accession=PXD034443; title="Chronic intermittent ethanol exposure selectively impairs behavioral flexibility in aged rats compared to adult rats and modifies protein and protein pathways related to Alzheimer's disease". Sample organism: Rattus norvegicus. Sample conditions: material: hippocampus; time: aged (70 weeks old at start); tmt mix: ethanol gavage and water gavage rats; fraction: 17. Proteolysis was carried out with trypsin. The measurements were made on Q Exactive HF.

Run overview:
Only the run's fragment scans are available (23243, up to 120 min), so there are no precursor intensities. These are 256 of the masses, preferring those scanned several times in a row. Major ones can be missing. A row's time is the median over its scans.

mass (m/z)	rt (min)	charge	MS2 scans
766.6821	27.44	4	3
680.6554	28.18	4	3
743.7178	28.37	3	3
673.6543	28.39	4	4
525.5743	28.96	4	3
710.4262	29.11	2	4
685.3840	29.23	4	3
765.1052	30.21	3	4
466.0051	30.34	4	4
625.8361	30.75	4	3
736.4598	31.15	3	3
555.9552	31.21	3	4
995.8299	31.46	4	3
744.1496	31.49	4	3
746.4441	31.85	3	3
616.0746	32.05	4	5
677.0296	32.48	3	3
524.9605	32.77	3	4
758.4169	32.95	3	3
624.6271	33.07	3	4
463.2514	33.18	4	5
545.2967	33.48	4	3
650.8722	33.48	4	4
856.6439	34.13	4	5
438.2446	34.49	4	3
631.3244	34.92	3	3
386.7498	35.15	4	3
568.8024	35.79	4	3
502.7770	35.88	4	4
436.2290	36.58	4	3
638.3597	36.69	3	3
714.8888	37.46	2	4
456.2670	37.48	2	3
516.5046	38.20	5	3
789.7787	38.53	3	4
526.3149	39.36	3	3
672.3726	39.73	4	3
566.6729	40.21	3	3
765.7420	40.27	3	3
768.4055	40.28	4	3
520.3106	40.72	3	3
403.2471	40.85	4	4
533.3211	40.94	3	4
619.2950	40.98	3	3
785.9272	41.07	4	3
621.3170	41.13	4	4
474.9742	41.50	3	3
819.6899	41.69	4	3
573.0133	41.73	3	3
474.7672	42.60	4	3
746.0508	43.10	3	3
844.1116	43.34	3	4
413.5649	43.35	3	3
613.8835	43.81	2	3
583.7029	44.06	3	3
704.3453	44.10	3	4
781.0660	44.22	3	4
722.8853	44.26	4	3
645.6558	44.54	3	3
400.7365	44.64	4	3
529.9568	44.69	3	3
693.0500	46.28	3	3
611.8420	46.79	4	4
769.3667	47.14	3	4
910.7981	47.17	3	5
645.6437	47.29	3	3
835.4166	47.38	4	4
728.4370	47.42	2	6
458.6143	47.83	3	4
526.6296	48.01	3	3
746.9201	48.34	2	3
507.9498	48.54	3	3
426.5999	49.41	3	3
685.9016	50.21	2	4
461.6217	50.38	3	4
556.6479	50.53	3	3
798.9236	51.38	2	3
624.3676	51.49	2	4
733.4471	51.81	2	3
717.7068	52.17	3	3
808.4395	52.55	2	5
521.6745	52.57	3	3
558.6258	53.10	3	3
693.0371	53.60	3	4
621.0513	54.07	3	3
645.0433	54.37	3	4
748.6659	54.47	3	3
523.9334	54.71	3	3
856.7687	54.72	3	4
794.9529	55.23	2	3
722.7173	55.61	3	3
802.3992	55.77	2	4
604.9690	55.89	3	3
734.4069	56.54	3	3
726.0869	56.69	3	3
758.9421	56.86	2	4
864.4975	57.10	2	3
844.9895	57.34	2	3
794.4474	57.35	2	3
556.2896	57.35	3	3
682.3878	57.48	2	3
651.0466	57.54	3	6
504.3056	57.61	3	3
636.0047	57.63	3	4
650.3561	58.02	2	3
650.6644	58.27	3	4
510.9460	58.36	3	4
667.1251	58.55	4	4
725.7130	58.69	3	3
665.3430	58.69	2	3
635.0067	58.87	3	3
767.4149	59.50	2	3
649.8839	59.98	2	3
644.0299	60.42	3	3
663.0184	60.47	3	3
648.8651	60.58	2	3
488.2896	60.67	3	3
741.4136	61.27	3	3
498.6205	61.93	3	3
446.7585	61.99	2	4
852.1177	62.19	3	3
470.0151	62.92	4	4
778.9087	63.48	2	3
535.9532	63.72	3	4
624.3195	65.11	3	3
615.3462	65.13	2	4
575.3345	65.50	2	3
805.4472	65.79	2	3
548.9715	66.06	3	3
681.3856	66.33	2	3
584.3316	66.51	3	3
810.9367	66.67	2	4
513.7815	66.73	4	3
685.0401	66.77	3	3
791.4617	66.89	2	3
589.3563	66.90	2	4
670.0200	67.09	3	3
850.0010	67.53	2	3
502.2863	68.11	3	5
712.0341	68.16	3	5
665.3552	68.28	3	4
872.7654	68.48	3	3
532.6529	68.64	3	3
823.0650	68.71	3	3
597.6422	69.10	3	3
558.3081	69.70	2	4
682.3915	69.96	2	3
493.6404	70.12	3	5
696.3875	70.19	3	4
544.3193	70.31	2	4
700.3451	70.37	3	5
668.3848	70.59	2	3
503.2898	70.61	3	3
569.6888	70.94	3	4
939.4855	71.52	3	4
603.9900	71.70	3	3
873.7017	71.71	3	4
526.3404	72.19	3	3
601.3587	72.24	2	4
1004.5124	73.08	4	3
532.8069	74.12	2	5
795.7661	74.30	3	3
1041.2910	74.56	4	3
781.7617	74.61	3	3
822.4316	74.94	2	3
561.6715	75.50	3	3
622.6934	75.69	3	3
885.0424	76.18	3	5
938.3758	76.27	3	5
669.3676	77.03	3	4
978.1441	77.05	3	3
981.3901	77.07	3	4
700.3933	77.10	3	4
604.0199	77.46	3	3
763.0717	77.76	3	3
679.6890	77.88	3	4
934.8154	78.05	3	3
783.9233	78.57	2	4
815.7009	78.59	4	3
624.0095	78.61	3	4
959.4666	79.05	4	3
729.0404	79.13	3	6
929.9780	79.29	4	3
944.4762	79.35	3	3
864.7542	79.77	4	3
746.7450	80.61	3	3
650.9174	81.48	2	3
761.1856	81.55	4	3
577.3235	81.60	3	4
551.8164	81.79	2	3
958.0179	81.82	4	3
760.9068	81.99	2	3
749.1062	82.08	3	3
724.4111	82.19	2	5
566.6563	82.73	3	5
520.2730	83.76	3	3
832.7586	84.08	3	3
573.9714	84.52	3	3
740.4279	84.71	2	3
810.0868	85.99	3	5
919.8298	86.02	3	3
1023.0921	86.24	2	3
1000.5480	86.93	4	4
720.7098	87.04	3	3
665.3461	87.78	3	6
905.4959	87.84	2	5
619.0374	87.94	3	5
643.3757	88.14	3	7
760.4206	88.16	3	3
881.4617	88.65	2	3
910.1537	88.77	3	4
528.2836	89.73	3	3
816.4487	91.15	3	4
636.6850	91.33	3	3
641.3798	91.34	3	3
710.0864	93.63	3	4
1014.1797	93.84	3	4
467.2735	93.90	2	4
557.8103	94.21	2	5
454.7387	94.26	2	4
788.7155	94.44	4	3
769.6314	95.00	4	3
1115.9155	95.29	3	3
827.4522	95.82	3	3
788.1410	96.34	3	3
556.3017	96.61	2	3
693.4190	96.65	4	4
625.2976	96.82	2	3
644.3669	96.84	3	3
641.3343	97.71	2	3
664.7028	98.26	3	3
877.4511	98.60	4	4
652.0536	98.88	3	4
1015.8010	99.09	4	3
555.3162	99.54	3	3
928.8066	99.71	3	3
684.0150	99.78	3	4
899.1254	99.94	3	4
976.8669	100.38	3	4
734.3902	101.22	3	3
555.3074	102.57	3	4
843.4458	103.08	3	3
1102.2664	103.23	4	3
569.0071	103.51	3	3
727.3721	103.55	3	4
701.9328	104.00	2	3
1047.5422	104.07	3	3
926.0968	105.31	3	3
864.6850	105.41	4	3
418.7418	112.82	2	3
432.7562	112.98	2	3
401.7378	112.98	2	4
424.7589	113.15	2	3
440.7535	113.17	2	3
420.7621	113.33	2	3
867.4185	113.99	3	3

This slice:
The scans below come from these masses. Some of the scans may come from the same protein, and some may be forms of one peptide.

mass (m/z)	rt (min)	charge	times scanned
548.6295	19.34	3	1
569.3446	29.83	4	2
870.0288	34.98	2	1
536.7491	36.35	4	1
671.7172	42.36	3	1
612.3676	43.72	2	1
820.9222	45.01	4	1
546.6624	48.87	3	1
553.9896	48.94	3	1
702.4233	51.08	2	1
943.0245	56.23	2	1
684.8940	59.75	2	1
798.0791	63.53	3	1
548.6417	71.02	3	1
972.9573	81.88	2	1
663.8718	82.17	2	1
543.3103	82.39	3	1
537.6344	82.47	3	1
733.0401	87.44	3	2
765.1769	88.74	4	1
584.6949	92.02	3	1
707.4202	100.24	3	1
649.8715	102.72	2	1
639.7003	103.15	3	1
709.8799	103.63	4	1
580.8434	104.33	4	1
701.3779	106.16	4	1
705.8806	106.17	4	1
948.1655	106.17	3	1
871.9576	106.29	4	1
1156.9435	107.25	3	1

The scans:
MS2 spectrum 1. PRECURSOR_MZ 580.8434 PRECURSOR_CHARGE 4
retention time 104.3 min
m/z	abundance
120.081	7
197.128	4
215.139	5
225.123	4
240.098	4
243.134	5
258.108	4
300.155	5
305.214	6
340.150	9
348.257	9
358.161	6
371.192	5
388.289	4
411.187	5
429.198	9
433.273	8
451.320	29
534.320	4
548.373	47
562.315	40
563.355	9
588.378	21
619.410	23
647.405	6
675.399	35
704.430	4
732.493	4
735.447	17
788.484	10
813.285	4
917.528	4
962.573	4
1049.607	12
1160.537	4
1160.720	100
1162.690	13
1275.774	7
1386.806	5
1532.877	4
Peak annotations:
- b2, 562.315
- b3, 675.399
- y1, 451.320
- y2, 588.378
- y3, 735.447
- y7, 1162.690
- y6, 1049.607
- b4, 788.484
- b1, 433.273
- y8, 1275.774
- imm(F), 120.081
- a3, 647.405
- tag ion, 305.214
- y9-NH3, 1386.806
- EI-CO internal, 215.139
- IEQ internal, 371.192
- EI internal, 243.134
- b5, 917.528
- EQ-H2O internal, 240.098
- y5, 962.573
- EI-H2O internal, 225.123
- y10, 1532.877
- a2, 534.320
- EQ internal, 258.108
Peptide candidates:
  (tmtpro)-QEIIEQLLSNIFHK(tmtpro) | 0.99
Protein: Protein phosphatase 6, regulatory subunit 3 (Ppp6r3, A0ABK0LZ23)

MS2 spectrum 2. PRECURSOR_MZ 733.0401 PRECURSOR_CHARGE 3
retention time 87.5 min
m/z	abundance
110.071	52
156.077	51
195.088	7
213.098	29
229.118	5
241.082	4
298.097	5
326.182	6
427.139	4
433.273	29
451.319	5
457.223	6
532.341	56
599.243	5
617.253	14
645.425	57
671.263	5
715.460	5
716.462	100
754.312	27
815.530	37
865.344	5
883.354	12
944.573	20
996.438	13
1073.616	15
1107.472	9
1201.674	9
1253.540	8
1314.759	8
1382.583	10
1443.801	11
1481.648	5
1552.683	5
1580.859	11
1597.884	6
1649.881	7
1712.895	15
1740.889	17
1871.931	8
Peak annotations:
- b4, 716.462
- b3, 645.425
- b2, 532.341
- imm(H), 110.071
- y1, 156.077
- b5, 815.530
- y2, 213.098
- b1, 433.273
- y6, 754.312
- b6, 944.573
- b12, 1740.889
- a12, 1712.895
- b7, 1073.616
- y5, 617.253
- y8, 996.438
- y7, 883.354
- b11, 1580.859
- b10, 1443.801
- y11, 1382.583
- b8, 1201.674
- y9-NH3, 1107.472
- b9, 1314.759
- y10, 1253.540
- b13, 1871.931
- y2-H2O, 195.088
- y3, 326.182
- y4, 457.223
- HC(cam) internal, 298.097
- y4++, 229.118
- y12, 1481.648
- y7-H2O, 865.344
- y13, 1552.683
- EHC(cam) internal, 427.139
Peptide candidates:
  (tmtpro)-QVLAVEEQLEHC(cam)MLGH | 0.99
Protein: small monomeric GTPase (Rab9b, D3ZP15)

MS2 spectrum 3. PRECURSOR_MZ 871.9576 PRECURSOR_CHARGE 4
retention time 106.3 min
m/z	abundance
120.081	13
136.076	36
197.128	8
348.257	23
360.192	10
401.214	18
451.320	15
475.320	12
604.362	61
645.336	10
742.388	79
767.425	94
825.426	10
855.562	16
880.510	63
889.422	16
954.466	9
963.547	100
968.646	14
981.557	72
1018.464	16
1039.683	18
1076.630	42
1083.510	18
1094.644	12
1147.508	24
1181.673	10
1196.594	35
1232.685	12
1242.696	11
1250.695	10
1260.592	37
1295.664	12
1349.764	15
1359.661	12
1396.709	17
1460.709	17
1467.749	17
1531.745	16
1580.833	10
Peak annotations:
- b6-H2O, 963.547
- b4, 767.425
- y6, 742.388
- b6, 981.557
- b5, 880.510
- b3, 604.362
- b7-H2O, 1076.630
- y10, 1260.592
- imm(Y), 136.076
- y10-CH4SO, 1196.594
- y9, 1147.508
- a1, 348.257
- y3, 401.214
- y9-CH4SO, 1083.510
- y12-CH4SO, 1396.709
- y13-CH4SO, 1467.749
- y12, 1460.709
- y8, 1018.464
- y13, 1531.745
- y7, 889.422
- b10-H2O, 1349.764
- imm(F), 120.081
- y11-CH4SO, 1295.664
- y11, 1359.661
- b7, 1094.644
- b2, 475.320
- b8, 1181.673
- y14-CH4SO, 1580.833
- y7-CH4SO, 825.426
- b9-H2O, 1250.695
- y5, 645.336
- y8-CH4SO, 954.466
Peptide candidates:
  (tmtpro)-AVEYLTLSSVASTDVLATVLEEM(ox)PPFPER | 0.99
Protein: a variant or close relative of AP-2 complex subunit alpha-2 (Ap2a2, P18484)

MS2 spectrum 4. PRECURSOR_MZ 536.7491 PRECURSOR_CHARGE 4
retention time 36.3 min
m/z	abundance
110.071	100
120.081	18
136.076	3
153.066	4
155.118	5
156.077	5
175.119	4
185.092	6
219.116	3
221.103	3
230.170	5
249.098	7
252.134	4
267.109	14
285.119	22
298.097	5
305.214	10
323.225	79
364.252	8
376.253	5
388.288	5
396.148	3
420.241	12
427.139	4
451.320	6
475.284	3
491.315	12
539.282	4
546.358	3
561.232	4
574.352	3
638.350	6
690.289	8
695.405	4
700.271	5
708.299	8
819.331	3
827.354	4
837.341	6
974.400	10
Peak annotations:
- imm(H), 110.071
- y2, 285.119
- imm(F), 120.081
- y2-H2O, 267.109
- b2, 491.315
- y7, 974.400
- tag ion, 305.214
- y5-H2O, 690.289
- y5, 708.299
- b3, 638.350
- y6, 837.341
- C(cam)H internal, 298.097
- C(cam)HE internal, 427.139
- y4, 561.232
- y6-H2O, 819.331
- b3-CH4SO, 574.352
- y3-H2O, 396.148
Peptide candidates:
  (tmtpro)-VSM(ox)VTTAC(cam)HEFFEHE | 0.99
Protein: Protein S100-B (S100b, P04631)

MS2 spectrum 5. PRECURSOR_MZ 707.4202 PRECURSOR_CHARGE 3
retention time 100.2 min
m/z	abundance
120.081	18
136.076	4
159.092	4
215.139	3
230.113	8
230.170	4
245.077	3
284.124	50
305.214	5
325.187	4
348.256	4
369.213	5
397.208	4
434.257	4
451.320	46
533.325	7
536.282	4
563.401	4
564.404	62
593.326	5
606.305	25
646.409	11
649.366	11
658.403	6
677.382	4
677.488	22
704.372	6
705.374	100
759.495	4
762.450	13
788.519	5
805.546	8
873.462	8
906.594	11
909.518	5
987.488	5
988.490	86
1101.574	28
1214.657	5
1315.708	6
Peak annotations:
- b4, 705.374
- b7, 988.490
- y2, 564.404
- PAD internal, 284.124
- y1, 451.320
- b8, 1101.574
- b3, 606.305
- y3, 677.488
- y5, 906.594
- y4, 805.546
- TQ internal, 230.113
- b6, 873.462
- b10, 1315.708
- b9, 1214.657
- tag ion, 305.214
- y4-NH3, 788.519
- PADI internal, 397.208
- a4, 677.382
- ED internal, 245.077
- LT internal, 215.139
Peptide candidates:
  (tmtpro)-GEDVPADILTQILK(tmtpro) | 0.99
Protein: Cytochrome P450, family 46, subfamily a, polypeptide 1 (Cyp46a1, A0ABK0LFA2)

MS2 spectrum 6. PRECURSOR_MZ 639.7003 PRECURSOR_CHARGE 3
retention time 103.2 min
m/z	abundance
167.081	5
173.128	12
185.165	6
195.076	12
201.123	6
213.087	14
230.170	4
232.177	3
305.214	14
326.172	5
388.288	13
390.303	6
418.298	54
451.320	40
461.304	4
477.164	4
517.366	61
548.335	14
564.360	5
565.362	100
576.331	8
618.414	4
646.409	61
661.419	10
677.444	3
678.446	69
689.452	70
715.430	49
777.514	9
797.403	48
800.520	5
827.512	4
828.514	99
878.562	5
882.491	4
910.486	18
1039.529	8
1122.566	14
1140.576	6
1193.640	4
Peak annotations:
- y2, 565.362
- y3, 678.446
- b2, 517.366
- b3, 646.409
- b1, 418.298
- b4, 797.403
- y1, 451.320
- b5, 910.486
- tag ion, 305.214
- b7-H2O, 1122.566
- y2-NH3, 548.335
- TV-CO internal, 173.128
- y3-NH3, 661.419
- y4, 777.514
- b6, 1039.529
- a1, 390.303
- TV internal, 201.123
- b7, 1140.576
- y5, 878.562
- a3, 618.414
- a5, 882.491
Peptide candidates:
  (tmtpro)-LVEC(triox)LETVLNK(tmtpro) | 0.90
Protein: a variant or close relative of AP-2 complex subunit alpha-2 (Ap2a2, P18484)

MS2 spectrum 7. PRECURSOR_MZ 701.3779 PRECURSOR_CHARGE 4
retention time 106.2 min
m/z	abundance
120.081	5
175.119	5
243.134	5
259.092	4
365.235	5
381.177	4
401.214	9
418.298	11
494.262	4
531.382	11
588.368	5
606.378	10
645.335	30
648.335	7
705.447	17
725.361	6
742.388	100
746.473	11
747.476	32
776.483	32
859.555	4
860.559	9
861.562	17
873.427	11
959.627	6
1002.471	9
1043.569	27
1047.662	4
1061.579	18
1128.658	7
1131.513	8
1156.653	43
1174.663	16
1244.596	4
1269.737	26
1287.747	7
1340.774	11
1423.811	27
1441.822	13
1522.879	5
Peak annotations:
- y6, 742.388
- b9-H2O, 1156.653
- b5, 776.483
- y5, 645.335
- b8-H2O, 1043.569
- b10-H2O, 1269.737
- b8, 1061.579
- b4, 705.447
- b9, 1174.663
- b12-H2O, 1441.822
- b1, 418.298
- b11-H2O, 1340.774
- y7, 873.427
- b3, 606.378
- y3, 401.214
- y8, 1002.471
- y9, 1131.513
- b10, 1287.747
- y6-NH3, 725.361
- LE internal, 243.134
- b3-H2O, 588.368
- imm(F), 120.081
- y1, 175.119
- y10, 1244.596
- EE internal, 259.092
Peptide candidates:
  (tmtpro)-LSTVAST(-h2o)DILATVLEEMPPFPER | 0.45
  (tmtpro)-LSTVAS(-h2o)TDILATVLEEMPPFPER | 0.25
  (tmtpro)-LSTVASTD(-h2o)ILATVLEEMPPFPER | 0.20
Same sequence; the site is what is uncertain.
Protein: AP-2 complex subunit alpha-2 (Ap2a2, P18484)

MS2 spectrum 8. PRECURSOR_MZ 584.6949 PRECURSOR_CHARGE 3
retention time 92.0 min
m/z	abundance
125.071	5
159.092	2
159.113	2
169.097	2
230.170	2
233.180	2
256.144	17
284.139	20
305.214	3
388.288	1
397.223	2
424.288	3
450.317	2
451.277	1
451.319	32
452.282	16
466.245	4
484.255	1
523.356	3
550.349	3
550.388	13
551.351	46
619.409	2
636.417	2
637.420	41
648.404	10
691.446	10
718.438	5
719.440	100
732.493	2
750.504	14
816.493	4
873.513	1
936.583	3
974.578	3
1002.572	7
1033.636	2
Peak annotations:
- b4, 719.440
- b2, 551.351
- y3, 637.420
- y1, 451.319
- PW internal, 284.139
- PW-CO internal, 256.144
- b1, 452.282
- y4, 750.504
- y2, 550.388
- a4, 691.446
- b3, 648.404
- b6, 1002.572
- b5, 816.493
- y5, 936.583
- a2, 523.356
- a6, 974.578
- a1, 424.288
- tag ion, 305.214
- PWL internal, 397.223
- imm(W), 159.092
- y4-H2O, 732.493
- y3-H2O, 619.409
- PA internal, 169.097
- y6, 1033.636
- PWLS internal, 484.255
Peptide candidates:
  (tmtpro)-FVPAPWLSVK(tmtpro) | 0.99
Protein: AP-2 complex subunit alpha-2 (Ap2a2, P18484)

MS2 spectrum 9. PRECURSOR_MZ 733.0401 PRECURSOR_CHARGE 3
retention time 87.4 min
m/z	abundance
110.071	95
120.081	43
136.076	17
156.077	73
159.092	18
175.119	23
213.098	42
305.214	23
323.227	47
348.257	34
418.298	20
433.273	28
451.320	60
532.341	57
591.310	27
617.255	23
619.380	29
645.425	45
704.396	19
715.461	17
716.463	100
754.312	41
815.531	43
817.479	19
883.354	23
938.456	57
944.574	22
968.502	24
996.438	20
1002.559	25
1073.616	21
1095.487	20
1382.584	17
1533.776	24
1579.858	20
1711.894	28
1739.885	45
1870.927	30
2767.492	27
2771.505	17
The same precursor as scan 2 and at about the same time. The peaks in common include scan 2's b7, y1, y2, y5, y6, y7, y8 and y11.
Peak annotations:
- b4, 716.463
- imm(H), 110.071
- y1, 156.077
- b2, 532.341
- b3, 645.425
- b5, 815.531
- y2, 213.098
- y6, 754.312
- b1, 433.273
- y7, 883.354
- y5, 617.255
- tag ion, 305.214
- b6, 944.574
- b7, 1073.616
- y8, 996.438
- y11, 1382.584
Peptide candidates:
  (tmtpro)-QVLAVEEQLEHC(cam)MLGH | 0.99
Protein: small monomeric GTPase (Rab9b, D3ZP15)

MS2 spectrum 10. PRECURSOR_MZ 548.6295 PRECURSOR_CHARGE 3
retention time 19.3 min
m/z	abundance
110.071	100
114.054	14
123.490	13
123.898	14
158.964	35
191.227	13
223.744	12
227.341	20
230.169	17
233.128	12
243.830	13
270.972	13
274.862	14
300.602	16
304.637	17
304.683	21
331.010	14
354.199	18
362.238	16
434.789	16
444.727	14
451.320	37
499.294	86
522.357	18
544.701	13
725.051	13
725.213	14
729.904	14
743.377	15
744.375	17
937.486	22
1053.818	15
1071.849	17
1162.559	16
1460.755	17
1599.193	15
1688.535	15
Peak annotations:
- imm(H), 110.071
- b2, 499.294
- y1, 451.320
- y6, 937.486
- y2, 522.357
- b4++, 354.199
- b1, 362.238
Peptide candidates:
  (tmtpro)-GHHAGNEDAK(tmtpro) | 0.99
Protein: Pyrroline-5-carboxylate reductase 3 (Pycr3, A0A8I5Y6S6)

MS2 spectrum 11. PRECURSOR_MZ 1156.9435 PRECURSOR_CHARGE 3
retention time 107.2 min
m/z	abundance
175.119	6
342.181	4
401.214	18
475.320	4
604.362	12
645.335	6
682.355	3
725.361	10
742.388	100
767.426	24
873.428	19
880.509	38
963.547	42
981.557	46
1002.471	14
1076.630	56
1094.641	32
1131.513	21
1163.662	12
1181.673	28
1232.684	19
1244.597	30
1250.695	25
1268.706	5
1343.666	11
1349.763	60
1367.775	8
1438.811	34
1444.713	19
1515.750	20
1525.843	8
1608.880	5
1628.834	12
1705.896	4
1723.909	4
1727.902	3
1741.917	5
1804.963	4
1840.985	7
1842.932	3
Compared with scan 3, the neutral mass is about 15.99 Da lighter. The peaks in common include scan 3's b4, b5, b6, b7, b8, y3, y5 and y6. Shifted by that mass: that scan's y7 to 873.428, y8 to 1002.471, y9 to 1131.513, y10 to 1244.597, y11 to 1343.666.
Peak annotations:
- y6, 742.388
- b10-H2O, 1349.763
- b7-H2O, 1076.630
- b6, 981.557
- b6-H2O, 963.547
- b5, 880.509
- b11, 1438.811
- b7, 1094.641
- y10, 1244.597
- b8, 1181.673
- b9-H2O, 1250.695
- b4, 767.426
- y9, 1131.513
- y13, 1515.750
- y12, 1444.713
- y7, 873.428
- y3, 401.214
- y8, 1002.471
- b3, 604.362
- b8-H2O, 1163.662
- y14, 1628.834
- y11, 1343.666
- y6-NH3, 725.361
- b10, 1367.775
- b12, 1525.843
- b15, 1840.985
- y1, 175.119
- y5, 645.335
- b14, 1741.917
- b13-H2O, 1608.880
- b9, 1268.706
- b2, 475.320
- PPF internal, 342.181
- b14-H2O, 1723.909
- y15, 1727.902
- y16, 1842.932
Peptide candidates:
  (tmtpro)-AVEYLTLSSVASTDVLATVLEEMPPFPER | 0.99
Protein: a variant or close relative of AP-2 complex subunit alpha-2 (Ap2a2, P18484)

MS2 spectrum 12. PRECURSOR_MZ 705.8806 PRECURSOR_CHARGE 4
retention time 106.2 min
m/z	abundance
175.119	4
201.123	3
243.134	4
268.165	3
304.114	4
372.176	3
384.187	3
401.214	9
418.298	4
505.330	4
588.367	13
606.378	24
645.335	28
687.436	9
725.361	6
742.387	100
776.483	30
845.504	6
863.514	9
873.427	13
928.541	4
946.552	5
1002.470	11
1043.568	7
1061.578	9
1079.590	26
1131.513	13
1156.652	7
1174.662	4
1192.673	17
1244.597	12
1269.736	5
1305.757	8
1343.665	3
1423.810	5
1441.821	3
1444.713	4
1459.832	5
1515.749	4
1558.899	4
Peak annotations:
- y6, 742.387
- b5, 776.483
- y5, 645.335
- b8, 1079.590
- b3, 606.378
- b9, 1192.673
- y9, 1131.513
- y7, 873.427
- b3-H2O, 588.367
- y10, 1244.597
- y8, 1002.470
- b6, 863.514
- y3, 401.214
- b4-H2O, 687.436
- b8-H2O, 1061.578
- b10, 1305.757
- y6-NH3, 725.361
- b6-H2O, 845.504
- b7-H2O, 946.552
- b12-H2O, 1459.832
- b1, 418.298
- y1, 175.119
- y12, 1444.713
- LE internal, 243.134
- b13-H2O, 1558.899
- STD internal, 304.114
- b9-H2O, 1174.662
- b2, 505.330
- y13, 1515.749
- y11, 1343.665
- y3-NH3, 384.187
- TV internal, 201.123
- LEE internal, 372.176
Peptide candidates:
  (tmtpro)-LSTVASTDILATVLEEMPPFPER | 0.99
Protein: AP-2 complex subunit alpha-2 (Ap2a2, P18484)

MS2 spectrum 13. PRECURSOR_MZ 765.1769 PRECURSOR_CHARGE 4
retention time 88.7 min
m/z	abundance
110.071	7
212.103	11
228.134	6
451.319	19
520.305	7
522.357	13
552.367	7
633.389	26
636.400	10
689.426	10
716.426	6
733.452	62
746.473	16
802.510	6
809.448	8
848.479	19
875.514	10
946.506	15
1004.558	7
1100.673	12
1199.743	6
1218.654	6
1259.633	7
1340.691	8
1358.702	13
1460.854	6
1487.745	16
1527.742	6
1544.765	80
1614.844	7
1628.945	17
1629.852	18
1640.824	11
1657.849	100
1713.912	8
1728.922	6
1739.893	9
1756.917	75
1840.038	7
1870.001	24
Peak annotations:
- b4, 633.389
- y1, 451.319
- y13, 1628.945
- b5, 746.473
- y8, 1100.673
- y3, 689.426
- b6, 875.514
- b7, 1004.558
- b3, 520.305
- y15, 1840.038
- imm(H), 110.071
- y2, 552.367
- y9, 1199.743
- b9, 1218.654
- VGA internal, 228.134
- y4, 802.510
- y11, 1460.854
Peptide candidates:
  (tmtpro)-GSALLEEVDPNPANFVGAGIIHTK(tmtpro) | 0.99
Protein: AP-2 complex subunit alpha-2 (Ap2a2, P18484)

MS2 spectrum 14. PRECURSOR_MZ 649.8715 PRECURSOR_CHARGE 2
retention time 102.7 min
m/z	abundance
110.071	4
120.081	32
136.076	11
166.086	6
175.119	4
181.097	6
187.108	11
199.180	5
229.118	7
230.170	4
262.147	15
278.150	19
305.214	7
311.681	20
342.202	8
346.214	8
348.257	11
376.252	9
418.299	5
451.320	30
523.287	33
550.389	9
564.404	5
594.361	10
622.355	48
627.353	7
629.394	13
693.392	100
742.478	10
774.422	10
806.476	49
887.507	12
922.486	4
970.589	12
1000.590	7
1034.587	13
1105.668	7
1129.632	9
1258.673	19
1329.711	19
Peak annotations:
- b4, 693.392
- b5, 806.476
- b3, 622.355
- b2, 523.287
- imm(F), 120.081
- b4-CH4SO, 629.394
- b7, 1034.587
- b7-CH4SO, 970.589
- a1, 348.257
- b5-CH4SO, 742.478
- a3, 594.361
- b1, 376.252
- LID internal, 342.202
- tag ion, 305.214
- ID internal, 229.118
- y1, 166.086
Peptide candidates:
  (tmtpro)-AM(ox)VALIDVF | 0.99
Protein: Protein S100-B (S100b, P04631)

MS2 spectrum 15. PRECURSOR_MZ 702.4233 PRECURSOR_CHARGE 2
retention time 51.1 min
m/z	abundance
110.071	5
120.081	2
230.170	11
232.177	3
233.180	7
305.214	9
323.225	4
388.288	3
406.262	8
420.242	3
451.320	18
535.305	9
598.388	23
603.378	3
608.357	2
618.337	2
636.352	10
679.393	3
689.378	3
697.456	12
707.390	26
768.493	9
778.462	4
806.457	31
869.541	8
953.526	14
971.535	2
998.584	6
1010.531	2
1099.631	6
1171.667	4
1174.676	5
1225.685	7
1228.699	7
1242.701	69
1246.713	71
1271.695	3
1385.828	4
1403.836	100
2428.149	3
Peak annotations:
- p, 1403.836
- b5, 806.457
- b4, 707.390
- y2, 598.388
- y1, 451.320
- b6, 953.526
- y3, 697.456
- b3, 636.352
- tag ion, 305.214
- b2, 535.305
- y4, 768.493
- y5, 869.541
- b1, 406.262
- y6, 998.584
- a5, 778.462
- a4, 679.393
- b4-H2O, 689.378
- b3-H2O, 618.337
- a3, 608.357
- imm(F), 120.081
Peptide candidates:
  (tmtpro)-TETAVFK(tmtpro) | 0.99
Protein: Protein phosphatase 6, regulatory subunit 3 (Ppp6r3, A0ABK0LZ23)

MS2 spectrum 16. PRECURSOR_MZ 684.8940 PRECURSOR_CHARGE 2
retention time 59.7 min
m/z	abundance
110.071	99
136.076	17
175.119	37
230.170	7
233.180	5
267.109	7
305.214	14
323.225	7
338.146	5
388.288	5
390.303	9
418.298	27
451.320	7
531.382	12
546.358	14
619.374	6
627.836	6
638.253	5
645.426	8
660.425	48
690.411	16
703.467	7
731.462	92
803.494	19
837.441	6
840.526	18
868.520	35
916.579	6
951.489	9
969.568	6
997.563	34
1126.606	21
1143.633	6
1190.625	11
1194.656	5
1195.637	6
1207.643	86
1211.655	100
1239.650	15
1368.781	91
Peak annotations:
- p, 1368.781
- y1, 175.119
- b1, 418.298
- b5, 803.494
- imm(Y), 136.076
- b4, 690.411
- tag ion, 305.214
- y8, 951.489
- a1, 390.303
- y7, 837.441
- b6, 916.579
- b3, 619.374
Peptide candidates:
  (tmtpro)-LNSAIIYDR | 0.99
Protein: Ribonucleoside-diphosphate reductase (Rrm1, A0A8I5Y915)

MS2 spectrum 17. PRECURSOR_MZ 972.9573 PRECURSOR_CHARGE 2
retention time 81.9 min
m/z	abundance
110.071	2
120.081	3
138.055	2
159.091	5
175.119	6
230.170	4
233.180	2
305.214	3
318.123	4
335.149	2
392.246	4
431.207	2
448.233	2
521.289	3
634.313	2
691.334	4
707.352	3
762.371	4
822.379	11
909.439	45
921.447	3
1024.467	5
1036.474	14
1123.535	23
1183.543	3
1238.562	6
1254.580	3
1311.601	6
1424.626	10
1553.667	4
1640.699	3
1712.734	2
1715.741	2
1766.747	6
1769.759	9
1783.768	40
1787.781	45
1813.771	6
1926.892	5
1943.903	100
Peak annotations:
- y7, 909.439
- y9, 1123.535
- b7, 1036.474
- b5, 822.379
- y12, 1424.626
- b10, 1311.601
- y10, 1238.562
- y1, 175.119
- y8, 1024.467
- imm(W), 159.091
- y2-NH3, 318.123
- b1, 392.246
- y13, 1553.667
- y5, 691.334
- y6, 762.371
- b2, 521.289
- b9, 1254.580
- b8, 1183.543
- imm(F), 120.081
- tag ion, 305.214
- b4, 707.352
- b6, 921.447
- y3-NH3, 431.207
- y4, 634.313
- y3, 448.233
- y2, 335.149
Peptide candidates:
  (tmtpro)-SEGEDVDFAGWLC(cam)R | 0.99
Protein: Dual specificity mitogen-activated protein kinase kinase 2 (Map2k2, P36506)

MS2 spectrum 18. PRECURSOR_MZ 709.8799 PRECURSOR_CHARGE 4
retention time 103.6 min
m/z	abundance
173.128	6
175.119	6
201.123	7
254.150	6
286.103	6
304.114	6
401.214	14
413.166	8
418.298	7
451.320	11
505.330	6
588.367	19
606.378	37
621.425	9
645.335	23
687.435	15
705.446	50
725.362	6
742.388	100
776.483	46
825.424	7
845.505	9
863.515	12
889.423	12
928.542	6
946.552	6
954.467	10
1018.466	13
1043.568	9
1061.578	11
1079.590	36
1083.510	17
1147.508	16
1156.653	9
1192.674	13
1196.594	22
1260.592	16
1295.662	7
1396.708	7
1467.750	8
Compared with scan 12, this peptide measures about 16.00 Da heavier. Shared peaks include that scan's b5, b6, b8, b9, y1, y3, y5 and y6. Moved by the same mass: scan 12's y7 to 889.423, y8 to 1018.466, y9 to 1147.508, y10 to 1260.592.
Peak annotations:
- y6, 742.388
- b4, 705.446
- b5, 776.483
- b3, 606.378
- b8, 1079.590
- y5, 645.335
- y10-CH4SO, 1196.594
- b3-H2O, 588.367
- y9-CH4SO, 1083.510
- y10, 1260.592
- y9, 1147.508
- b4-H2O, 687.435
- y3, 401.214
- b9, 1192.674
- y8, 1018.466
- y7, 889.423
- b6, 863.515
- b8-H2O, 1061.578
- y8-CH4SO, 954.467
- b6-H2O, 845.505
- y13-CH4SO, 1467.750
- y11-CH4SO, 1295.662
- y12-CH4SO, 1396.708
- b1, 418.298
- TV internal, 201.123
- y7-CH4SO, 825.424
- y6-NH3, 725.362
- y1, 175.119
- STD internal, 304.114
- b2, 505.330
- STD-H2O internal, 286.103
- b7-H2O, 946.552
- TV-CO internal, 173.128
Peptide candidates:
  (tmtpro)-LSTVASTDILATVLEEM(ox)PPFPER | 0.99
Protein: AP-2 complex subunit alpha-2 (Ap2a2, P18484)

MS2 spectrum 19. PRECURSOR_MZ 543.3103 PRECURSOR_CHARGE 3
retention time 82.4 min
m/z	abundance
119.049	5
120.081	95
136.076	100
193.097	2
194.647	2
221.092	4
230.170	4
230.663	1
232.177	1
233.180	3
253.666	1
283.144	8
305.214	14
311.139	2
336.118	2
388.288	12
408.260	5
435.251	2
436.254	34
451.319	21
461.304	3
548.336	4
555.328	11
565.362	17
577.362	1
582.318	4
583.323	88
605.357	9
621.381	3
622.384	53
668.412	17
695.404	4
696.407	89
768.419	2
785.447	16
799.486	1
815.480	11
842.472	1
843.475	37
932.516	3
Peak annotations:
- imm(Y), 136.076
- imm(F), 120.081
- b3, 696.407
- b2, 583.323
- y3, 622.384
- b4, 843.475
- b1, 436.254
- y1, 451.319
- a3, 668.412
- y2, 565.362
- y4, 785.447
- tag ion, 305.214
- a2, 555.328
- a4, 815.480
- y3-NH3, 605.357
- FY-CO internal, 283.144
- a1, 408.260
- YG internal, 221.092
- y2-NH3, 548.336
- y5, 932.516
- YG-CO internal, 193.097
- y4-NH3, 768.419
- FY internal, 311.139
Peptide candidates:
  (tmtpro)-MFIFYGNK(tmtpro) | 0.99
Protein: AP-2 complex subunit alpha-2 (Ap2a2, P18484)

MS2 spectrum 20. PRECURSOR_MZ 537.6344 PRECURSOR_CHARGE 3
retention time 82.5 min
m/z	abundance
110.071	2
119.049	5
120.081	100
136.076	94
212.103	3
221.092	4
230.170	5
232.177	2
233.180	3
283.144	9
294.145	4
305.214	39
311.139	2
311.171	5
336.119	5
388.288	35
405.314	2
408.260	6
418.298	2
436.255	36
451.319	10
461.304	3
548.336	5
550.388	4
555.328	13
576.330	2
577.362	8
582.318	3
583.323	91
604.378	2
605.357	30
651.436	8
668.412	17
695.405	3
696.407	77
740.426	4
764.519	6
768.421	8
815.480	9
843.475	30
Relative to scan 19, this peptide measures about 17.03 Da lighter. The peaks in common include scan 19's b1, b2, b3, b4 and y1. Shifted by that mass: scan 19's y2 to 548.336, y3 to 605.357, y4 to 768.421.
Peak annotations:
- imm(F), 120.081
- imm(Y), 136.076
- b2, 583.323
- b3, 696.407
- tag ion, 305.214
- b1, 436.255
- y3, 605.357
- b4, 843.475
- a3, 668.412
- a2, 555.328
- y1, 451.319
- FY-CO internal, 283.144
- a4, 815.480
- y4, 768.421
- a1, 408.260
- y2, 548.336
- YG internal, 221.092
- FY internal, 311.139
Peptide candidates:
  (tmtpro)-MFIFYGN(-nh3)K(tmtpro) | 0.75
Protein: AP-2 complex subunit alpha-2 (Ap2a2, P18484), if the peptide is right

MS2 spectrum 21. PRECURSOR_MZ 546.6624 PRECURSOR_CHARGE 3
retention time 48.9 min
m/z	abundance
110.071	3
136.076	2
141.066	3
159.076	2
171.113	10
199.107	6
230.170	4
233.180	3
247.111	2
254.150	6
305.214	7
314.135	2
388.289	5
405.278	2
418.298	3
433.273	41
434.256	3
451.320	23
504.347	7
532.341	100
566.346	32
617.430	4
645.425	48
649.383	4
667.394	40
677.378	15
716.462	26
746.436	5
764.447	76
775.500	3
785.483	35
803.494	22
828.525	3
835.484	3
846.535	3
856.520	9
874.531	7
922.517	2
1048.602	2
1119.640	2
Peak annotations:
- b2, 532.341
- y4, 764.447
- b3, 645.425
- b1, 433.273
- y3, 667.394
- b5-H2O, 785.483
- y2, 566.346
- b4, 716.462
- y1, 451.320
- b5, 803.494
- PT-CO internal, 171.113
- b6-H2O, 856.520
- b6, 874.531
- tag ion, 305.214
- a2, 504.347
- PT internal, 199.107
- y4-H2O, 746.436
- a3, 617.430
- y3-H2O, 649.383
- AS-H2O internal, 141.066
- a5, 775.500
- a6, 846.535
- y5, 835.484
- a1, 405.278
- PTD internal, 314.135
- y6, 922.517
- AS internal, 159.076
Peptide candidates:
  (tmtpro)-QVLASAPTDK(tmtpro) | 0.99
Protein: Pyrroline-5-carboxylate reductase 3 (Pycr3, A0A8I5Y6S6)

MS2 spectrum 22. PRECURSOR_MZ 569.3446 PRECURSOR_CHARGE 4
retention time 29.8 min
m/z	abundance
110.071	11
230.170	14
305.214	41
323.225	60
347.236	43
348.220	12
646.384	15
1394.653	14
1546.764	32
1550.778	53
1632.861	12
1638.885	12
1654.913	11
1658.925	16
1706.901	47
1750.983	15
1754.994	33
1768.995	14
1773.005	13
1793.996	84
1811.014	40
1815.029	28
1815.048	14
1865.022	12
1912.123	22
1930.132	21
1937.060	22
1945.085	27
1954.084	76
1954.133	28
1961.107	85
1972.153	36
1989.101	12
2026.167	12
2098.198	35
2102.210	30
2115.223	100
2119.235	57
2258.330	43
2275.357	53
Peak annotations: none made
Peptide candidates: unidentified

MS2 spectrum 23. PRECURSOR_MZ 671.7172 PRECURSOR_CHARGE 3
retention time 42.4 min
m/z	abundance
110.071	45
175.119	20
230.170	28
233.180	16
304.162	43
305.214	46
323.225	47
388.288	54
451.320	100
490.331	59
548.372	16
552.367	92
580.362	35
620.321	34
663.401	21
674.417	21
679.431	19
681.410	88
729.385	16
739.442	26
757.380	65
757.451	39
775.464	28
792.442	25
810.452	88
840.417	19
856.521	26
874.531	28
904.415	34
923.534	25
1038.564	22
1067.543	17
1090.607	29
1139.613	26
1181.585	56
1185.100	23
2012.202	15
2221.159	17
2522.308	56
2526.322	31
Peak annotations:
- y1, 451.320
- y2, 552.367
- y4, 810.452
- y3, 681.410
- b2, 490.331
- tag ion, 305.214
- b5-H2O, 757.451
- b8, 1090.607
- b6, 874.531
- b5, 775.464
- b6-H2O, 856.521
- y7, 1139.613
- y5, 923.534
- y4-H2O, 792.442
- y6, 1038.564
- b4, 674.417
- y3-H2O, 663.401
Peptide candidates:
  K(tmtpro)GPSTVTDLEETK(tmtpro) | 0.95
Protein: AP-2 complex subunit alpha-2 (Ap2a2, P18484)

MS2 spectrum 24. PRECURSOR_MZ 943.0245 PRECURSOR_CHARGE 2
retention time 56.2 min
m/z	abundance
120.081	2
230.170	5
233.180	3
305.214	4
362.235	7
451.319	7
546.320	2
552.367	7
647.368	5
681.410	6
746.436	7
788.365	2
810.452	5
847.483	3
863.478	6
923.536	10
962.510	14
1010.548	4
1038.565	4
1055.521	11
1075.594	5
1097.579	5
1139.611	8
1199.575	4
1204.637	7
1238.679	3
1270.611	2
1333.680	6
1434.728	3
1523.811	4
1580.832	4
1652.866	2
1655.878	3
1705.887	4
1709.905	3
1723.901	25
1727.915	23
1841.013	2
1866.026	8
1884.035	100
Against scan 23, the neutral mass is about 128.10 Da lighter. Shared peaks include scan 23's y1, y2, y3, y4, y5, y6 and y7. Moved by the same mass: that scan's b2 to 362.235 (b1 here), b4 to 546.320 (b3 here), b5 to 647.368 (b4 here), b6 to 746.436 (b5 here), b8 to 962.510 (b7 here).
Peak annotations:
- b7, 962.510
- y5, 923.536
- y7, 1139.611
- b1, 362.235
- b5, 746.436
- y2, 552.367
- b9, 1204.637
- y1, 451.319
- y3, 681.410
- b10, 1333.680
- b4, 647.368
- y4, 810.452
- b8, 1075.594
- tag ion, 305.214
- y11, 1523.811
- y6, 1038.565
- b6, 847.483
- y8, 1238.679
- b11, 1434.728
- b3, 546.320
Peptide candidates:
  (tmtpro)-GPSTVTDLEETK(tmtpro) | 0.99
Protein: AP-2 complex subunit alpha-2 (Ap2a2, P18484)

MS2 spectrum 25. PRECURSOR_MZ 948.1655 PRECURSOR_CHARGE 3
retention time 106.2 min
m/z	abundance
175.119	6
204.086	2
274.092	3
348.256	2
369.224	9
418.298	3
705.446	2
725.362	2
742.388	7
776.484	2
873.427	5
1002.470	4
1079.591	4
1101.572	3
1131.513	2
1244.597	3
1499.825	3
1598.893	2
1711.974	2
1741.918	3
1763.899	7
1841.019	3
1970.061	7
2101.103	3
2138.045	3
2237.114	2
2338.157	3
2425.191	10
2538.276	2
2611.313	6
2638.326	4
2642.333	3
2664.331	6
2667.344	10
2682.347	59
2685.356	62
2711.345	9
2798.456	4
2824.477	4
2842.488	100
Compared with scan 12, this peptide measures about 21.98 Da heavier. The peaks in common include scan 12's b1, b5, y1, y6, y7, y8, y9 and y10. Shifted by that mass: that scan's b8 to 1101.572.
Peak annotations:
- p, 2842.488
- y22, 2425.191
- y6, 742.388
- b16, 1970.061
- y1, 175.119
- y7, 873.427
- y8, 1002.470
- b17, 2101.103
- b15, 1841.019
- y15, 1741.918
- b12, 1499.825
- y21, 2338.157
- b1, 418.298
- y10, 1244.597
- b8, 1101.572
- y19, 2138.045
- b5, 776.484
- b4, 705.446
- y9, 1131.513
- b13, 1598.893
- y20, 2237.114
- b14, 1711.974
- y6-NH3, 725.362
Peptide candidates:
  (tmtpro)-LSTVASTDILATVLEEMPPFPER with a sodium ion in place of a proton (+21.982 Da); the site is not settled | 0.90
Protein: AP-2 complex subunit alpha-2 (Ap2a2, P18484)

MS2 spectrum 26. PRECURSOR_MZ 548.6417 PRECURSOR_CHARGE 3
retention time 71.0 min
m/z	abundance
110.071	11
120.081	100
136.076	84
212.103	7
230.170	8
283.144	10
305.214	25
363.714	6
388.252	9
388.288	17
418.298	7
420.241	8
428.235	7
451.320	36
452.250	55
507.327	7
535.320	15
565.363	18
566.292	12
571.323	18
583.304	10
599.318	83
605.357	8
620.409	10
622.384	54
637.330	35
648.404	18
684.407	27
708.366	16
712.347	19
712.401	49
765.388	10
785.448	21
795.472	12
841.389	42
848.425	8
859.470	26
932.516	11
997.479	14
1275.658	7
Relative to scan 19, the neutral mass is about 15.99 Da heavier. Recurring here: that scan's y1, y2, y3, y4 and y5. Shifted by that mass: that scan's b1 to 452.250, b2 to 599.318, b3 to 712.401, b4 to 859.470.
Peak annotations:
- imm(F), 120.081
- imm(Y), 136.076
- b2, 599.318
- b1, 452.250
- y3, 622.384
- b3, 712.401
- y1, 451.320
- a3, 684.407
- b4, 859.470
- tag ion, 305.214
- y4, 785.448
- y2, 565.363
- b3-CH4SO, 648.404
- a2, 571.323
- b2-CH4SO, 535.320
- b4-CH4SO, 795.472
- y5, 932.516
- y3-NH3, 605.357
Peptide candidates:
  (tmtpro)-M(ox)FIFYGNK(tmtpro) | 0.95
Protein: AP-2 complex subunit alpha-2 (Ap2a2, P18484)

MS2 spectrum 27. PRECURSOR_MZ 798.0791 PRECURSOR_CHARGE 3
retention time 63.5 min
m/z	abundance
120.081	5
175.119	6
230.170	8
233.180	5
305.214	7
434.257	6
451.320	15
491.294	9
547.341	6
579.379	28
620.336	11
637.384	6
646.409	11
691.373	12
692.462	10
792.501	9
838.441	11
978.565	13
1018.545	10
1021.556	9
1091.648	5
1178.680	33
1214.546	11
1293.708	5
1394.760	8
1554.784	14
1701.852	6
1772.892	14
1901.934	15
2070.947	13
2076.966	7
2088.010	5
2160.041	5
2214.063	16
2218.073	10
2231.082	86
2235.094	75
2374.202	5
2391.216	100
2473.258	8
Peak annotations:
- y8, 1178.680
- y14, 1901.934
- y11, 1554.784
- y13, 1772.892
- y6, 978.565
- b3, 691.373
- b4, 838.441
- b7, 1214.546
- b2, 620.336
- y4, 792.501
- b1, 491.294
- y10, 1394.760
- tag ion, 305.214
- y1, 175.119
- y12, 1701.852
- y7, 1091.648
- y9, 1293.708
- imm(F), 120.081
Peptide candidates:
  (tmtpro)-WEAFC(cam)TDSLGEANK(tmtpro)R | 0.99
Protein: Protein phosphatase 6, regulatory subunit 3 (Ppp6r3, A0ABK0LZ23)

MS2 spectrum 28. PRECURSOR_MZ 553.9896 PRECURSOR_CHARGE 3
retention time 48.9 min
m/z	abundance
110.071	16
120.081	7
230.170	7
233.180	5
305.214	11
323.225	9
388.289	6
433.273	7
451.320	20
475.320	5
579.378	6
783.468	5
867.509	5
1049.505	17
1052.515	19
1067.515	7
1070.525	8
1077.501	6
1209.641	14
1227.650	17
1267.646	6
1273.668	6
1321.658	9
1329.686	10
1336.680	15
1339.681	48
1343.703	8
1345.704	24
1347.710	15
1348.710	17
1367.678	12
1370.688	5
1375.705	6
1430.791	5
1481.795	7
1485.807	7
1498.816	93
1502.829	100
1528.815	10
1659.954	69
Peak annotations: none made
Peptide candidates: unknown

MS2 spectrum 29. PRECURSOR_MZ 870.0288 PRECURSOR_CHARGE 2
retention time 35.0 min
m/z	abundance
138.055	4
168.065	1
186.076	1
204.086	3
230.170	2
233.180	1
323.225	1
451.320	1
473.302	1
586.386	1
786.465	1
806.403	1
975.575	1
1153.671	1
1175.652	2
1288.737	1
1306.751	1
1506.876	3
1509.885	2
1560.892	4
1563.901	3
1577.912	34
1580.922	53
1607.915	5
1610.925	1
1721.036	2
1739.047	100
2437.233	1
Peak annotations:
- p, 1739.047
- b5, 1175.652
- y1, 451.320
- y4, 786.465
- b6, 1288.737
Peptide candidates:
  (tmtpro)-SK(tmtpro)EAEIK(tmtpro) plus a sodium ion in place of a proton (+21.982 Da), site not determined | 0.40
Protein: AP-2 complex subunit alpha-2 (Ap2a2, P18484), if the peptide is right

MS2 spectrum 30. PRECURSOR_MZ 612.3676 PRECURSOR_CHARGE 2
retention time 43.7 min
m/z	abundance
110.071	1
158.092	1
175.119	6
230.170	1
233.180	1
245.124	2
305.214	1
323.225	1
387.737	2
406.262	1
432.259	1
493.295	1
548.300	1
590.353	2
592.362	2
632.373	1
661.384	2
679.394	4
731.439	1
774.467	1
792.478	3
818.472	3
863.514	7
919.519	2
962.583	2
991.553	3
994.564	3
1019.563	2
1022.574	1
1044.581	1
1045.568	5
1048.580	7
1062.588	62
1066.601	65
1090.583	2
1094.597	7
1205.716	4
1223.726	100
Peak annotations:
- p, 1223.726
- b6, 863.514
- y1, 175.119
- b4, 679.394
- b5, 792.478
- y8, 818.472
- y2-NH3, 245.124
- b4-H2O, 661.384
- b7, 962.583
- b3, 592.362
- y6, 632.373
- y4, 432.259
- tag ion, 305.214
- b1, 406.262
- y1-NH3, 158.092
- b5-H2O, 774.467
- y7, 731.439
- b2, 493.295
Peptide candidates:
  (tmtpro)-TSVSLAVSR | 0.90
Protein: AP-2 complex subunit alpha-2 (Ap2a2, P18484)

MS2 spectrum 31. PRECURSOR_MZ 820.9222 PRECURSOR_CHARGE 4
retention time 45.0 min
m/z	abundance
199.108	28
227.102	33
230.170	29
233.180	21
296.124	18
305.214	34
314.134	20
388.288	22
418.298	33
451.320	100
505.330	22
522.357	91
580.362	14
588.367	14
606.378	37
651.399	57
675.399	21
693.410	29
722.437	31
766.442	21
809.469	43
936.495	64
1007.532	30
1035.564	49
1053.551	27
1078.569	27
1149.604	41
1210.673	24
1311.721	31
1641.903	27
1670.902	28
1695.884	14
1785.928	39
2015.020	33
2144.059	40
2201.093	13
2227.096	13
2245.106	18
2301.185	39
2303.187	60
Peak annotations:
- y1, 451.320
- y2, 522.357
- b6, 936.495
- y3, 651.399
- y7, 1035.564
- y5, 809.469
- b11, 1785.928
- b3, 606.378
- tag ion, 305.214
- PE internal, 227.102
- b1, 418.298
- y4, 722.437
- b7, 1007.532
- b4, 693.410
- b10, 1670.902
- TP internal, 199.108
- b8, 1078.569
- b2, 505.330
- b4-H2O, 675.399
- PES internal, 314.134
- PES-H2O internal, 296.124
- b3-H2O, 588.367
Peptide candidates:
  (tmtpro)-LSTSQDAAC(cam)K(tmtpro)DTEETPESAEAK(tmtpro) | 0.99
Protein: Protein phosphatase 6, regulatory subunit 3 (Ppp6r3, A0ABK0LZ23)

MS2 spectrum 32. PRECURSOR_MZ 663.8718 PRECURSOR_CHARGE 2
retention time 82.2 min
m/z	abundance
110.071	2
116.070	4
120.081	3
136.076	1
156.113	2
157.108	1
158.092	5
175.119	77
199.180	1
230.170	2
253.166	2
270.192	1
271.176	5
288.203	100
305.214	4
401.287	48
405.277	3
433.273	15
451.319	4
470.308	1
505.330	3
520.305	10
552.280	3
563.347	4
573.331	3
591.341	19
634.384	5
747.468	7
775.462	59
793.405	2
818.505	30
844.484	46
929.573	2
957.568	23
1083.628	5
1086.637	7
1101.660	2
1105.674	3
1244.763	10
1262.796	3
Peak annotations:
- y2, 288.203
- y1, 175.119
- b5, 775.462
- y3, 401.287
- b3, 591.341
- b1, 433.273
- b2, 520.305
- a5, 747.468
- y2-NH3, 271.176
- y1-NH3, 158.092
- a3, 563.347
- tag ion, 305.214
- y4, 552.280
- a1, 405.277
- b3-H2O, 573.331
- y1-H2O, 157.108
- y2-H2O, 270.192
Peptide candidates:
  (tmtpro)-QSAALC(triox)LLR | 0.90
Protein: AP-2 complex subunit alpha-2 (Ap2a2, P18484)

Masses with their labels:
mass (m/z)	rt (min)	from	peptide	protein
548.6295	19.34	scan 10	(tmtpro)-GHHAGNEDAK(tmtpro)	Pycr3
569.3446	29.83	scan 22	unassigned	-
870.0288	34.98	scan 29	(tmtpro)-SK(tmtpro)EAEIK(tmtpro) with a sodium ion in place of a proton (+21.982 Da); the site is not settled (only a guess)	Ap2a2, if the peptide is right
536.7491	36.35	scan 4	(tmtpro)-VSM(ox)VTTAC(cam)HEFFEHE	S100b
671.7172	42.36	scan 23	K(tmtpro)GPSTVTDLEETK(tmtpro)	Ap2a2
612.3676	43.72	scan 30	(tmtpro)-TSVSLAVSR	Ap2a2
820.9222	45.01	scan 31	(tmtpro)-LSTSQDAAC(cam)K(tmtpro)DTEETPESAEAK(tmtpro)	Ppp6r3
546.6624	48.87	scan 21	(tmtpro)-QVLASAPTDK(tmtpro)	Pycr3
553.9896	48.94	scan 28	unassigned	-
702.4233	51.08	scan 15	(tmtpro)-TETAVFK(tmtpro)	Ppp6r3
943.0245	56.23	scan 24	(tmtpro)-GPSTVTDLEETK(tmtpro)	Ap2a2
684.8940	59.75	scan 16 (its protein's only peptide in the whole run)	(tmtpro)-LNSAIIYDR	Rrm1 (rests on one peptide)
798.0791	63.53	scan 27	(tmtpro)-WEAFC(cam)TDSLGEANK(tmtpro)R	Ppp6r3
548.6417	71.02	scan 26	(tmtpro)-M(ox)FIFYGNK(tmtpro)	Ap2a2
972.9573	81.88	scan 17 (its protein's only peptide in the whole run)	(tmtpro)-SEGEDVDFAGWLC(cam)R	Map2k2 (rests on one peptide)
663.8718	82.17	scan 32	(tmtpro)-QSAALC(triox)LLR	Ap2a2
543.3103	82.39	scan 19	(tmtpro)-MFIFYGNK(tmtpro)	Ap2a2
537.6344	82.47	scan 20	(tmtpro)-MFIFYGN(-nh3)K(tmtpro) (uncertain)	Ap2a2, if the peptide is right
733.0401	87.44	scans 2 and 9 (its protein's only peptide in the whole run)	(tmtpro)-QVLAVEEQLEHC(cam)MLGH	Rab9b (rests on one peptide)
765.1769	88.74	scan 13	(tmtpro)-GSALLEEVDPNPANFVGAGIIHTK(tmtpro)	Ap2a2
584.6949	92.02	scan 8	(tmtpro)-FVPAPWLSVK(tmtpro)	Ap2a2
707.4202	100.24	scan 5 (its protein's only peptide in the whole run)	(tmtpro)-GEDVPADILTQILK(tmtpro)	Cyp46a1 (rests on one peptide)
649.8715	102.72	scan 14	(tmtpro)-AM(ox)VALIDVF	S100b
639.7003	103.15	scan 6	(tmtpro)-LVEC(triox)LETVLNK(tmtpro)	a variant or close relative of Ap2a2
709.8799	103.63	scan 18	(tmtpro)-LSTVASTDILATVLEEM(ox)PPFPER	Ap2a2
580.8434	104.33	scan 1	(tmtpro)-QEIIEQLLSNIFHK(tmtpro)	Ppp6r3
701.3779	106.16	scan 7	(tmtpro)-LSTVAST(-h2o)DILATVLEEMPPFPER (site uncertain)	Ap2a2
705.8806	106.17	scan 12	(tmtpro)-LSTVASTDILATVLEEMPPFPER	Ap2a2
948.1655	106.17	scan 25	(tmtpro)-LSTVASTDILATVLEEMPPFPER + a sodium ion in place of a proton (+21.982 Da) (site open)	Ap2a2
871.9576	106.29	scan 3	(tmtpro)-AVEYLTLSSVASTDVLATVLEEM(ox)PPFPER	a variant or close relative of Ap2a2
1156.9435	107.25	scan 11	(tmtpro)-AVEYLTLSSVASTDVLATVLEEMPPFPER	a variant or close relative of Ap2a2

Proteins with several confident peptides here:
- Scans 1, 15, 27 and 31: 4 peptides of Protein phosphatase 6, regulatory subunit 3 (Ppp6r3, A0ABK0LZ23). These scans cover residues 245-258, 496-510, 810-816 and 828-849 of its 879 residues.
- Scans 3, 6, 7, 8, 11, 12, 13, 18, 19, 23, 24, 25, 26, 30 and 32: 10 peptides of AP-2 complex subunit alpha-2 (Ap2a2, P18484) or of its close relatives. Scans 20 and 29 may belong here too.
- Scans 4 and 14: 2 peptides of Protein S100-B (S100b, P04631). These scans cover residues 7-15 and 78-92 of its 92 residues.
- Scans 10 and 21: 2 peptides of Pyrroline-5-carboxylate reductase 3 (Pycr3, A0A8I5Y6S6). These scans cover residues 37-46 and 141-150 of its 554 residues.